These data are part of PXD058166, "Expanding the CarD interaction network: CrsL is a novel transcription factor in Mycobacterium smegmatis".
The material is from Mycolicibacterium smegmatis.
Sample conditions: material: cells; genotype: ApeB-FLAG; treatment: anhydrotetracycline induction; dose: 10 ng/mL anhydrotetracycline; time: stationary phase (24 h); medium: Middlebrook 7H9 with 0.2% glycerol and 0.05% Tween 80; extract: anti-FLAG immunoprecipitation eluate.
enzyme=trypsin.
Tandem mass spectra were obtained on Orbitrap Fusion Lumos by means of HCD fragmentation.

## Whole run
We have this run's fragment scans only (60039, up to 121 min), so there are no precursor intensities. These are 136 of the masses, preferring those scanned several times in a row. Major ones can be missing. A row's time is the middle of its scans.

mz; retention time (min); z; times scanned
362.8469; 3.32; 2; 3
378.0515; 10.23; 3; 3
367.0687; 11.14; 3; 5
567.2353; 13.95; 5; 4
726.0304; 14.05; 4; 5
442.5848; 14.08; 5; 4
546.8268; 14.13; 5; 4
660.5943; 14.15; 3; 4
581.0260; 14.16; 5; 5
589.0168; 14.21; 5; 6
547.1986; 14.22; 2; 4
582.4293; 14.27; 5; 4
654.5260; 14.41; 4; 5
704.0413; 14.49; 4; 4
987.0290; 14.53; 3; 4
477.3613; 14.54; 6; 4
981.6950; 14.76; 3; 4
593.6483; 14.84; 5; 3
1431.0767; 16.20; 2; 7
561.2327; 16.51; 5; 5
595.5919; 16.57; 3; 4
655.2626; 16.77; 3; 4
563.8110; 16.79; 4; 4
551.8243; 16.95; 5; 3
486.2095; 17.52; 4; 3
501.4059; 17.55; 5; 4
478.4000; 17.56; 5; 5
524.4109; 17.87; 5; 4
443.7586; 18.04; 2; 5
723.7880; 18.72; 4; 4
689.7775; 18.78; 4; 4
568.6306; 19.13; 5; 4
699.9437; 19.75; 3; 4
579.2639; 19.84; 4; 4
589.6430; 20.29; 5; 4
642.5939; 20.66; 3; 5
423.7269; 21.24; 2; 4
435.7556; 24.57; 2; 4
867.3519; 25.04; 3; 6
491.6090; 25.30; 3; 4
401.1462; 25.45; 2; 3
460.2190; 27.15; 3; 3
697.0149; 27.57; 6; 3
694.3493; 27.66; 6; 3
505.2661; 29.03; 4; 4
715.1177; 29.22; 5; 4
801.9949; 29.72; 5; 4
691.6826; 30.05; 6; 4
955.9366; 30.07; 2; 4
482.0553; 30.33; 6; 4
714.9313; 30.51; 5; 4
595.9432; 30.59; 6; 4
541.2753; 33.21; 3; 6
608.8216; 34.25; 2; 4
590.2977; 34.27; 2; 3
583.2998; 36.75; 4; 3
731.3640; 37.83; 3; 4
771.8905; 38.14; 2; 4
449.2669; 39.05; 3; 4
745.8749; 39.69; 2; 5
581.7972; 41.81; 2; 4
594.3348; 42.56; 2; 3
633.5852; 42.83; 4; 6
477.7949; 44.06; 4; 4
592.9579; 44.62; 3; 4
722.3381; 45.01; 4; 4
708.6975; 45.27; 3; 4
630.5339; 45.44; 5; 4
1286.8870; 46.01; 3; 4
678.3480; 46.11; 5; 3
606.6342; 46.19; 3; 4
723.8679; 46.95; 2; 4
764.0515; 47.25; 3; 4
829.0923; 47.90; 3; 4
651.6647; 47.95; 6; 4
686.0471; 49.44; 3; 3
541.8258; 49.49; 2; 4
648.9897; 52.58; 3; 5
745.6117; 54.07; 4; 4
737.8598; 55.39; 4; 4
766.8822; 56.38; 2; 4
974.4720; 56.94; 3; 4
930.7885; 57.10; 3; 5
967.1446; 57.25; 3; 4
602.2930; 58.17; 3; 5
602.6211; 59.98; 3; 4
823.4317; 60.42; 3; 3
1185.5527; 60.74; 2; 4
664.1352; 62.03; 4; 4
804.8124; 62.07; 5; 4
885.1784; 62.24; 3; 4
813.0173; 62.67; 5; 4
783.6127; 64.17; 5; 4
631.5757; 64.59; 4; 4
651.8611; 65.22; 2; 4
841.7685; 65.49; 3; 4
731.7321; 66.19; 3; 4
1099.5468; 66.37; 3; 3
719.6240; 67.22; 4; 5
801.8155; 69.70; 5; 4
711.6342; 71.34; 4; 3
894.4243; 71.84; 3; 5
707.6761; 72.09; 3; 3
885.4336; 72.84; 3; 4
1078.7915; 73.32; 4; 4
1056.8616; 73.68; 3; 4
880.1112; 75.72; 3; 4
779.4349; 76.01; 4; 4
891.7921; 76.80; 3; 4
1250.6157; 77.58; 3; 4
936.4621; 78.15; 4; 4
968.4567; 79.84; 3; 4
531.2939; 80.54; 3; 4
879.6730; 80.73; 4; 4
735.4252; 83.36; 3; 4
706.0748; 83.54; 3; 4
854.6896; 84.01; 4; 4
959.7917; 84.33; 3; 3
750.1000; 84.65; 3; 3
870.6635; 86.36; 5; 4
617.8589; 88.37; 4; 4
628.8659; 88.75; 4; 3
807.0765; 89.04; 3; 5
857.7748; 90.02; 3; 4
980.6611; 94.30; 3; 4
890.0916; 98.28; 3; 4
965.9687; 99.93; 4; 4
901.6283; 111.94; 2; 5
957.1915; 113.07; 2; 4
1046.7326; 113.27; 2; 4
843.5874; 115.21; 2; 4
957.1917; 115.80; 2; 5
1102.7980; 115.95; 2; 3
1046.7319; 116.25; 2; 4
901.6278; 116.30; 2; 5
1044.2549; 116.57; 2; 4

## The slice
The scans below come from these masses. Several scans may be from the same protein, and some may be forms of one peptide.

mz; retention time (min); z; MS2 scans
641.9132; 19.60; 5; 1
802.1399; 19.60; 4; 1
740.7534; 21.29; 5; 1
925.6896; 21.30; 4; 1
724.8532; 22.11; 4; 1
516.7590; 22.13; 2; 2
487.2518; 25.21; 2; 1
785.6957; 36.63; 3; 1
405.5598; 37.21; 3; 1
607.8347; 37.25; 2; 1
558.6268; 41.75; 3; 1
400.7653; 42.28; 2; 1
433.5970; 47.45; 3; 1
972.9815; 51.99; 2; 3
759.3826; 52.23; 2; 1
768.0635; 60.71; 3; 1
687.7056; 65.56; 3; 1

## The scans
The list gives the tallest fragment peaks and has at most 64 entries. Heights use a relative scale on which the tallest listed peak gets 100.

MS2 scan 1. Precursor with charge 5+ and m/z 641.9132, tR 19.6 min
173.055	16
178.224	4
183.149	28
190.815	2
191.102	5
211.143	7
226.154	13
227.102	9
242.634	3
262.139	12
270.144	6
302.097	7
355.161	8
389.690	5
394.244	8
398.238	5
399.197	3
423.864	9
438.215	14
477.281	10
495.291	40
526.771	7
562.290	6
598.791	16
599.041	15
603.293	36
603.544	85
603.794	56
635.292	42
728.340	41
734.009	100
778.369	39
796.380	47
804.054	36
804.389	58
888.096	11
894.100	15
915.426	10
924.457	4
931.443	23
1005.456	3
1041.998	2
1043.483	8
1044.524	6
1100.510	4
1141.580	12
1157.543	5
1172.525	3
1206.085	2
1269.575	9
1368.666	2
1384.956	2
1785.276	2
Peak labels: 191.102 = y2; 242.634 = y4²⁺; 915.426 = y8; 1043.483 = y9; 1172.525 = y10; 1269.575 = y11; 635.292 = y11²⁺; 423.864 = y11³⁺; 1100.510 = y20²⁺; 734.009 = y20³⁺; 804.054 = y22³⁺; 173.055 = b2; 302.097 = b3; 796.380 = b8; 778.369 = b8-H2O; 389.690 = b8-H2O²⁺; 438.215 = b9-H2O²⁺; 924.457 = b18-H2O²⁺; 270.144 = internal-PAT; 355.161 = internal-PEQ; 394.244 = internal-PKPA; 398.238 = internal-KPAT; 495.291 = internal-PKPAT; 804.389 = y22³⁺ iso1
Top hit: GDEPKPATPIASERVDTTAPEQQSTDRHTA
Confidence: 0.90

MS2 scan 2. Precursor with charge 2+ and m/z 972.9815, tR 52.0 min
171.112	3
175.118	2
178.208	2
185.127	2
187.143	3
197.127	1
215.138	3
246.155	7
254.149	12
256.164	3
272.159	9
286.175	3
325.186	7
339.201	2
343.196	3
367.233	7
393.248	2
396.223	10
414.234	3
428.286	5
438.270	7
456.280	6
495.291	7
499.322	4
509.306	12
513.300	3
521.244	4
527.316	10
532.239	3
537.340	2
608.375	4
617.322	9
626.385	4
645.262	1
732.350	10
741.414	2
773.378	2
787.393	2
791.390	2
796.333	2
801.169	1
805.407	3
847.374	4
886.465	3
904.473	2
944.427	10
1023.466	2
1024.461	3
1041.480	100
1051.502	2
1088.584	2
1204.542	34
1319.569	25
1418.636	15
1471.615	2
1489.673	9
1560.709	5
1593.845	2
Peak labels: 175.118 = y1; 246.155 = y2; 617.322 = y5; 732.350 = y6; 847.374 = y7; 944.427 = y8; 1041.480 = y9; 521.244 = y9²⁺; 1204.542 = y10; 1319.569 = y11; 1418.636 = y12; 1489.673 = y13; 1560.709 = y14; 171.112 = b2; 272.159 = b3; 456.280 = b5; 527.316 = b6; 626.385 = b7; 741.414 = b8; 904.473 = b9; 1023.466 = y9-H2O; 1024.461 = y9-NH3; 254.149 = b3-H2O; 367.233 = b4-H2O; 438.270 = b5-H2O; 509.306 = b6-H2O; 608.375 = b7-H2O; 886.465 = b9-H2O; 428.286 = a5; 499.322 = a6; 185.127 = internal-LA; 187.143 = internal-LT-CO; 197.127 = internal-LT-H2O; 215.138 = internal-LT; 256.164 = internal-LAA; 286.175 = internal-TLA
Top hit: GLTLAAVDYPPDDELEAR
Confidence: 0.99

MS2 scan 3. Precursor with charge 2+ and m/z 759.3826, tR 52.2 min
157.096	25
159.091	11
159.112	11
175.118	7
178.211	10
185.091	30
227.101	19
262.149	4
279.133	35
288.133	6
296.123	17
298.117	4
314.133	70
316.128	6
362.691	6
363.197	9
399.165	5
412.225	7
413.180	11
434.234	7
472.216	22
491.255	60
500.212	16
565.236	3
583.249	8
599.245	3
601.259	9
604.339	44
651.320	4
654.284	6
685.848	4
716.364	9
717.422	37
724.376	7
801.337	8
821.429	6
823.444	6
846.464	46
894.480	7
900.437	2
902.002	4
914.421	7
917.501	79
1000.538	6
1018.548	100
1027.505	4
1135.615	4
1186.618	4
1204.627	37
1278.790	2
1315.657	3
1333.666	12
Peak labels: 175.118 = y1; 262.149 = y2; 363.197 = y3; 434.234 = y4; 491.255 = y5; 604.339 = y6; 717.422 = y7; 846.464 = y8; 917.501 = y9; 1018.548 = y10; 1204.627 = y11; 1333.666 = y12; 185.091 = b2; 314.133 = b3; 500.212 = b4; 601.259 = b5; 801.337 = b7; 914.421 = b8; 1027.505 = b9; 1000.538 = y10-H2O; 1186.618 = y11-H2O; 1315.657 = y12-H2O; 296.123 = b3-H2O; 583.249 = b5-H2O; 654.284 = b6-H2O; 157.096 = a2; 472.216 = a4; 227.101 = internal-PE; 288.133 = internal-WT; 298.117 = internal-EW-H2O; 316.128 = internal-EW; 413.180 = internal-PEW; 159.091 = Imm-W
Top hit: SPEWTAELLGATSR
Confidence: 0.99

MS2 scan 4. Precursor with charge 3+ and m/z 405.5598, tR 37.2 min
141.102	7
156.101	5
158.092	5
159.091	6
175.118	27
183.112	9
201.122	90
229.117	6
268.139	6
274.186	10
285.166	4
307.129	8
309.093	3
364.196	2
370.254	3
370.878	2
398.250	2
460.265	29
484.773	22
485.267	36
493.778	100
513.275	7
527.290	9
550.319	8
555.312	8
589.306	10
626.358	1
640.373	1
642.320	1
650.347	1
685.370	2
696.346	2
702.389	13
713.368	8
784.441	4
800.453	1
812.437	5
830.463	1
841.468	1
Peak labels: 175.118 = y1; 274.186 = y2; 460.265 = y3; 589.306 = y4; 702.389 = y5; 493.778 = y7²⁺; 550.319 = y8²⁺; 229.117 = b2; 513.275 = b4; 626.358 = b5; 158.092 = y1-NH3; 685.370 = y5-NH3; 841.468 = y6-NH3; 484.773 = y7-H2O²⁺; 485.267 = y7-NH3²⁺; 201.122 = a2; 285.166 = internal-QR; 398.250 = internal-LQR; 527.290 = internal-QRLE; 159.091 = Imm-W
Top hit: DLQRLEWVR
Confidence: 0.99

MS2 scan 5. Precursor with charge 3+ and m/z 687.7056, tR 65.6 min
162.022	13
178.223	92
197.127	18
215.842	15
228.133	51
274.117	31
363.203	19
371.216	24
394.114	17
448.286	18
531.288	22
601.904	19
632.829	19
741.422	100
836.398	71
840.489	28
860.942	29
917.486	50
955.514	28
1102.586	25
Peak labels: 531.288 = y4; 741.422 = y6; 371.216 = y6²⁺; 840.489 = y7; 955.514 = y8; 1102.586 = y9; 860.942 = y14²⁺; 917.486 = y15²⁺; 228.133 = b2; 197.127 = internal-VP
Top hit: VQLDLFDKFDVPINLER
Confidence: 0.90

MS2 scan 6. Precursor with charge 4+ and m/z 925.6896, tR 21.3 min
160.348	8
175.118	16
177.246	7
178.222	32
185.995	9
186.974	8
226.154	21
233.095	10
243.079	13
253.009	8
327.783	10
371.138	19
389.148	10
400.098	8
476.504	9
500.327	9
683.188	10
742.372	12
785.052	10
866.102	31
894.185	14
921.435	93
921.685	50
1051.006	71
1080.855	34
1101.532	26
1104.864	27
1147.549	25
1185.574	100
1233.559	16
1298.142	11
Peak labels: 175.118 = y1; 1233.559 = y11; 1051.006 = y19²⁺; 1101.532 = y20²⁺; 1185.574 = y22²⁺; 1298.142 = y24²⁺; 1080.855 = y30³⁺; 389.148 = b3; 243.079 = b2-H2O; 371.138 = b3-H2O; 233.095 = a2; 921.435 = prec-NH3⁴⁺; 226.154 = internal-PK; 921.685 = prec-NH3⁴⁺ iso1
Top hit: EMQAESKGDEPKPATPIASERVDTTAPEQQSTDR
Confidence: 0.60

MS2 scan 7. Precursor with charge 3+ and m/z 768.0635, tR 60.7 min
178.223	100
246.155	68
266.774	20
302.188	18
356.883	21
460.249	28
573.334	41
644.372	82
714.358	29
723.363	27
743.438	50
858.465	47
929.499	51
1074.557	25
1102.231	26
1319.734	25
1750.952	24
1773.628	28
Peak labels: 246.155 = y2; 460.249 = y4; 573.334 = y5; 644.372 = y6; 743.438 = y7; 858.465 = y8; 929.499 = y9
Top hit: TAPTEVSSLLETGSADVAIVDAR
Confidence: 0.90

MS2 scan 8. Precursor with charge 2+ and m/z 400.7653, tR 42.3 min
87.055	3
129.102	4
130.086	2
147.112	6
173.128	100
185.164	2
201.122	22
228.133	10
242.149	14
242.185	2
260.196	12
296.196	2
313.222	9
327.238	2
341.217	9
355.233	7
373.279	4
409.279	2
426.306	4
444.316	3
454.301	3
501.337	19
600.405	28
Peak labels: 147.112 = y1; 260.196 = y2; 373.279 = y3; 444.316 = y4; 501.337 = y5; 600.405 = y6; 201.122 = b2; 129.102 = y1-H2O; 130.086 = y1-NH3; 242.185 = y2-H2O; 426.306 = y4-H2O; 173.128 = a2; 228.133 = internal-VGA; 242.149 = internal-GAL; 341.217 = internal-LVGA; 355.233 = internal-GALL
Top hit: SLVGALLK
Confidence: 0.98

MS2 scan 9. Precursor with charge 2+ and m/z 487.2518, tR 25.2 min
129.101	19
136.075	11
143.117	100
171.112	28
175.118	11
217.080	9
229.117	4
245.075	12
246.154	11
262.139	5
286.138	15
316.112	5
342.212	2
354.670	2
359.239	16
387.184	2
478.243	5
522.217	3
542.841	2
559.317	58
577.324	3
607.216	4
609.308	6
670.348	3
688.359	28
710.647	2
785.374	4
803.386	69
Peak labels: 175.118 = y1; 688.359 = y6; 803.386 = y7; 171.112 = b2; 286.138 = b3; 785.374 = y7-H2O; 143.117 = a2; 478.243 = prec-H2O²⁺; 229.117 = internal-ID
Top hit: GIDGLDVER
Confidence: 0.70

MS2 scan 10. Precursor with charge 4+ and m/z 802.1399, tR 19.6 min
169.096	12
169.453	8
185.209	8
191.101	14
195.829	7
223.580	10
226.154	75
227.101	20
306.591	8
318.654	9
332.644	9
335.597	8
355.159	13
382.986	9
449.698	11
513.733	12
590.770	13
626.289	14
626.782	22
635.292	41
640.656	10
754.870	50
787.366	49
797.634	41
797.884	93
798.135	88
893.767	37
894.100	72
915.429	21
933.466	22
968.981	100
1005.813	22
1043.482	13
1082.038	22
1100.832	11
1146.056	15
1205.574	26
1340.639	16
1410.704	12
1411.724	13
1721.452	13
The same neutral mass as scan 1, in a different charge state and at about the same time. The peaks in common include scan 1's y2, y8, y9 and y11²⁺.
Peak labels: 191.101 = y2; 787.366 = y7; 915.429 = y8; 1043.482 = y9; 635.292 = y11²⁺; 1205.574 = y22²⁺; 893.767 = y25³⁺; 933.466 = b18²⁺; 968.981 = b19²⁺; 1082.038 = b21²⁺; 1146.056 = b22²⁺; 1005.813 = b28³⁺; 449.698 = y8-NH3²⁺; 513.733 = y9-NH3²⁺; 626.289 = y11-H2O²⁺; 626.782 = y11-NH3²⁺; 797.634 = prec-H2O⁴⁺; 797.884 = prec-NH3⁴⁺; 169.096 = internal-PA; 226.154 = internal-PK; 227.101 = internal-EP; 355.159 = internal-PEQ; 798.135 = prec-NH3⁴⁺ iso1; 894.100 = y25³⁺ iso1
Top hit: GDEPKPATPIASERVDTTAPEQQSTDRHTA
Confidence: 0.90

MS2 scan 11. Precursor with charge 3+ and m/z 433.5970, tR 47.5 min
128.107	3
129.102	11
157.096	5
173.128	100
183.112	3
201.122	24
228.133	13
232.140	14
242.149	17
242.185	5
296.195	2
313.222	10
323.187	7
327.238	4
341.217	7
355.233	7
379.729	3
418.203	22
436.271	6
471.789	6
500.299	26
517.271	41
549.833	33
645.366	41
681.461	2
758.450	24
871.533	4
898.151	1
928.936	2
Against scan 8, the neutral mass is about 498.25 Da heavier. The peaks in common include scan 8's b2. Shifted by that mass: scan 8's y1 to 645.366 (y6 here), y2 to 758.450 (y7 here), y3 to 871.533 (y8 here).
Peak labels: 232.140 = y2; 418.203 = y4; 517.271 = y5; 645.366 = y6; 323.187 = y6²⁺; 758.450 = y7; 379.729 = y7²⁺; 871.533 = y8; 436.271 = y8²⁺; 471.789 = y9²⁺; 500.299 = y10²⁺; 549.833 = y11²⁺; 201.122 = b2; 183.112 = b2-H2O; 173.128 = a2; 129.102 = internal-VG-CO; 157.096 = internal-VG; 228.133 = internal-VGA; 242.149 = internal-GAL; 242.185 = internal-LK; 341.217 = internal-LVGA; 355.233 = internal-GALL
Top hit: SLVGALLKVGEGR
Confidence: 0.99

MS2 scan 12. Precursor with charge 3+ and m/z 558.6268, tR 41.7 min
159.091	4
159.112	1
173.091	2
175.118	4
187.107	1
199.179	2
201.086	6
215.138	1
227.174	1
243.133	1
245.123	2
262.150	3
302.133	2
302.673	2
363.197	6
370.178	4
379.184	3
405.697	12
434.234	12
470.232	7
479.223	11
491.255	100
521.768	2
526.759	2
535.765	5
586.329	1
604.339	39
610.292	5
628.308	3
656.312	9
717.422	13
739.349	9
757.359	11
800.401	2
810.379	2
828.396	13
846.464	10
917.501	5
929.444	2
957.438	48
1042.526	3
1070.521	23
Relative to scan 3, this peptide measures about 156.11 Da heavier. Shared peaks include scan 3's y2, y3, y4, y5, y6, y7, y8 and y9. Moved by the same mass: that scan's b3 to 470.232 (b4 here), b4 to 656.312 (b5 here), b5 to 757.359 (b6 here), b7 to 957.438 (b8 here), b8 to 1070.521 (b9 here).
Peak labels: 175.118 = y1; 262.150 = y2; 363.197 = y3; 434.234 = y4; 491.255 = y5; 604.339 = y6; 302.673 = y6²⁺; 717.422 = y7; 846.464 = y8; 917.501 = y9; 470.232 = b4; 656.312 = b5; 757.359 = b6; 379.184 = b6²⁺; 828.396 = b7; 957.438 = b8; 479.223 = b8²⁺; 1070.521 = b9; 535.765 = b9²⁺; 245.123 = y2-NH3; 586.329 = y6-H2O; 739.349 = b6-H2O; 370.178 = b6-H2O²⁺; 810.379 = b7-H2O; 405.697 = b7-H2O²⁺; 526.759 = b9-H2O²⁺; 800.401 = a7; 929.444 = a8; 1042.526 = a9; 173.091 = internal-TA; 199.179 = internal-LL-CO; 201.086 = internal-AE; 215.138 = internal-EL-CO; 227.174 = internal-LL; 243.133 = internal-EL; 302.133 = internal-TAE; 159.091 = Imm-W
Top hit: RSPEWTAELLGATSR
Confidence: 0.99

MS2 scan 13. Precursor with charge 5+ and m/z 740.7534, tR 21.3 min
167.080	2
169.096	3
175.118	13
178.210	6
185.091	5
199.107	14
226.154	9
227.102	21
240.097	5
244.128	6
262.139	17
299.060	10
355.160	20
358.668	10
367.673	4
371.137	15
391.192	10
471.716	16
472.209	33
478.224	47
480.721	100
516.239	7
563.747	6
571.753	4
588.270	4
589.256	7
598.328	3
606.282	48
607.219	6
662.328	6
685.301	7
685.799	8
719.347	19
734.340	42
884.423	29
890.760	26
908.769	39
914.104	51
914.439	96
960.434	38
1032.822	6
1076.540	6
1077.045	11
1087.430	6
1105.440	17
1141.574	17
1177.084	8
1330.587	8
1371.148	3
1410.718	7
Peak labels: 175.118 = y1; 391.192 = y3; 478.224 = y4; 606.282 = y5; 734.340 = y6; 367.673 = y6²⁺; 960.434 = y8; 480.721 = y8²⁺; 516.239 = y9²⁺; 1105.440 = b10; 1330.587 = b12; 914.104 = b26³⁺; 588.270 = y5-H2O; 589.256 = y5-NH3; 358.668 = y6-H2O²⁺; 471.716 = y8-H2O²⁺; 472.209 = y8-NH3²⁺; 371.137 = b3-H2O; 1087.430 = b10-H2O; 169.096 = internal-PA; 199.107 = internal-TP; 226.154 = internal-PK; 227.102 = internal-EP; 355.160 = internal-PEQ; 914.439 = b26³⁺ iso1
Top hit: EMQAESKGDEPKPATPIASERVDTTAPEQQSTDR
Confidence: 0.90

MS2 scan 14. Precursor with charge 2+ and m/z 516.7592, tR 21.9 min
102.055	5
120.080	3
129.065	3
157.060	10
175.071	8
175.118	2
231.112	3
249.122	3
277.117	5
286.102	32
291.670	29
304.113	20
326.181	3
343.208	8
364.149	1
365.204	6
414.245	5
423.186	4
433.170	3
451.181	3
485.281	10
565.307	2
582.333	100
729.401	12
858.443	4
Peak labels: 175.118 = y1; 343.208 = y3; 414.245 = y4; 485.281 = y5; 582.333 = y6; 291.670 = y6²⁺; 729.401 = y7; 365.204 = y7²⁺; 858.443 = y8; 175.071 = b2; 304.113 = b3; 451.181 = b4; 326.181 = y3-NH3; 565.307 = y6-NH3; 157.060 = b2-H2O; 286.102 = b3-H2O; 433.170 = b4-H2O; 423.186 = a4; 249.122 = internal-EF-CO; 277.117 = internal-EF; 364.149 = internal-SEF; 102.055 = Imm-E; 120.080 = Imm-F
Top hit: SSEFPAAPAR
Confidence: 0.99

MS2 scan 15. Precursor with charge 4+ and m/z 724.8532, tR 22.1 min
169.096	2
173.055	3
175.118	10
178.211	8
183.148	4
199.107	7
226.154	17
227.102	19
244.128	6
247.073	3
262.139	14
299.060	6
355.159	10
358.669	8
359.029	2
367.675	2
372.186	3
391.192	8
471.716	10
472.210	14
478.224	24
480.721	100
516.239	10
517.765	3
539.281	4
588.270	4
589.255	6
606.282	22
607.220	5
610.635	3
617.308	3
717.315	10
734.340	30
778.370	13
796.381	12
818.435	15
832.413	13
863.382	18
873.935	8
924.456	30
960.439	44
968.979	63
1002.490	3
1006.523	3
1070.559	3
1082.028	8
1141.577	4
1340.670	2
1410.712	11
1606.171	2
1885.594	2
Against scan 1, the neutral mass is about 309.15 Da lighter. Shared peaks include scan 1's b2 and b8. Moved by the same mass, divided by the ion's charge: scan 1's y8 to 606.282 (y5 here), y9 to 734.340 (y6 here), y10 to 863.382 (y7 here), y11 to 960.439 (y8 here), y11²⁺ to 480.721 (y8²⁺ here).
Peak labels: 175.118 = y1; 391.192 = y3; 478.224 = y4; 606.282 = y5; 734.340 = y6; 367.675 = y6²⁺; 863.382 = y7; 960.439 = y8; 480.721 = y8²⁺; 516.239 = y9²⁺; 1002.490 = y18²⁺; 173.055 = b2; 796.381 = b8; 1006.523 = b10; 539.281 = b11²⁺; 832.413 = b16²⁺; 968.979 = b19²⁺; 1082.028 = b21²⁺; 588.270 = y5-H2O; 589.255 = y5-NH3; 717.315 = y6-NH3; 358.669 = y6-H2O²⁺; 471.716 = y8-H2O²⁺; 472.210 = y8-NH3²⁺; 778.370 = b8-H2O; 873.935 = b17-H2O²⁺; 924.456 = b18-H2O²⁺; 169.096 = internal-PA; 199.107 = internal-TP; 226.154 = internal-PK; 227.102 = internal-EP; 355.159 = internal-PEQ
Top hit: GDEPKPATPIASERVDTTAPEQQSTDR
Confidence: 0.99

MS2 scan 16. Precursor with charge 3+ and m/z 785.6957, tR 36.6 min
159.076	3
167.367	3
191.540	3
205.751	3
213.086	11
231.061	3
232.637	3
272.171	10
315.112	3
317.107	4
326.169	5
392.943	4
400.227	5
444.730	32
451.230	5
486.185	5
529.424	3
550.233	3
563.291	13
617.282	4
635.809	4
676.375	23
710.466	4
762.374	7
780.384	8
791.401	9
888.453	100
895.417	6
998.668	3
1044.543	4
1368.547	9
Peak labels: 272.171 = y2; 400.227 = y3; 563.291 = y4; 676.375 = y5; 791.401 = y6; 888.453 = y7; 444.730 = y7²⁺; 1044.543 = y9; 451.230 = b4; 780.384 = b7; 895.417 = b8; 1368.547 = b13; 762.374 = b7-H2O; 213.086 = internal-PD; 231.061 = internal-DD; 326.169 = internal-PDI
Top hit: IHEAETVDADDDGVPDIYQPR
Confidence: 0.99

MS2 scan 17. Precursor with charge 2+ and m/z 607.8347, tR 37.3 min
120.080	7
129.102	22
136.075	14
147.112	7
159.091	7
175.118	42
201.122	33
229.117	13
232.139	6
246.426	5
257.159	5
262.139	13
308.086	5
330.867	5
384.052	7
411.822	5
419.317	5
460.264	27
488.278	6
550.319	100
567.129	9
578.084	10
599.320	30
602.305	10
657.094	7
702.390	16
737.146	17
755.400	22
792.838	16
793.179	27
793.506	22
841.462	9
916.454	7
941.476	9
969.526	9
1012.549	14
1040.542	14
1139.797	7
Same neutral mass as scan 4, at another charge and at about the same time. Recurring here: that scan's b2, y1, y3, y5 and y8²⁺.
Peak labels: 175.118 = y1; 460.264 = y3; 702.390 = y5; 550.319 = y8²⁺; 229.117 = b2; 755.400 = b6; 941.476 = b7; 1040.542 = b8; 257.159 = y2-NH3; 841.462 = y6-NH3; 969.526 = y7-NH3; 201.122 = a2; 1012.549 = a8; 599.320 = prec-NH3²⁺; 159.091 = Imm-W
Top hit: DLQRLEWVR
Confidence: 0.99

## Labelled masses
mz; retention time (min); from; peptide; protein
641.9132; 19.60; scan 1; GDEPKPATPIASERVDTTAPEQQSTDRHTA; tatA
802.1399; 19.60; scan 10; GDEPKPATPIASERVDTTAPEQQSTDRHTA; tatA
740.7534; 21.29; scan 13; EMQAESKGDEPKPATPIASERVDTTAPEQQSTDR; tatA
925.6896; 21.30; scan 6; EMQAESKGDEPKPATPIASERVDTTAPEQQSTDR (uncertain); tatA, if the peptide is right
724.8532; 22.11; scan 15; GDEPKPATPIASERVDTTAPEQQSTDR; tatA
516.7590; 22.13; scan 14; SSEFPAAPAR; truA
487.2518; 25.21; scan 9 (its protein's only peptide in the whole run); GIDGLDVER (uncertain); NAD-dependent epimerase/dehydratase (I7FIP7), if the peptide is right (rests on one peptide)
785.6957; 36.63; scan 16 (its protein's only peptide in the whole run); IHEAETVDADDDGVPDIYQPR; nhaA (rests on one peptide)
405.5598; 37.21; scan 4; DLQRLEWVR; truA
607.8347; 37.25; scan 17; DLQRLEWVR; truA
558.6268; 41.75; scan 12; RSPEWTAELLGATSR; truA
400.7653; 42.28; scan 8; SLVGALLK; truA
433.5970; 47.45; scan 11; SLVGALLKVGEGR; truA
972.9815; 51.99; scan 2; GLTLAAVDYPPDDELEAR; truA
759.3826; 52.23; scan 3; SPEWTAELLGATSR; truA
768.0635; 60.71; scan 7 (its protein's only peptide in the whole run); TAPTEVSSLLETGSADVAIVDAR; Transcriptional regulatory protein glnR (I7GEU0) (rests on one peptide)
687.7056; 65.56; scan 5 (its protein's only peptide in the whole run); VQLDLFDKFDVPINLER; UPF0336 protein MSMEG_0948 (A0QR13) (rests on one peptide)

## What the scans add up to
- Scans 1, 10, 13 and 15: 3 peptides of Sec-independent protein translocase protein TatA (tatA, A0QZ40). These scans cover residues 45-81 of its 81 residues. Scan 6 may belong here too.
- Scans 2, 3, 4, 8, 11, 12, 14 and 17: 7 peptides of tRNA pseudouridine synthase A (truA, I7FGI9). These scans cover residues 203-211 and 232-287 of its 302 residues.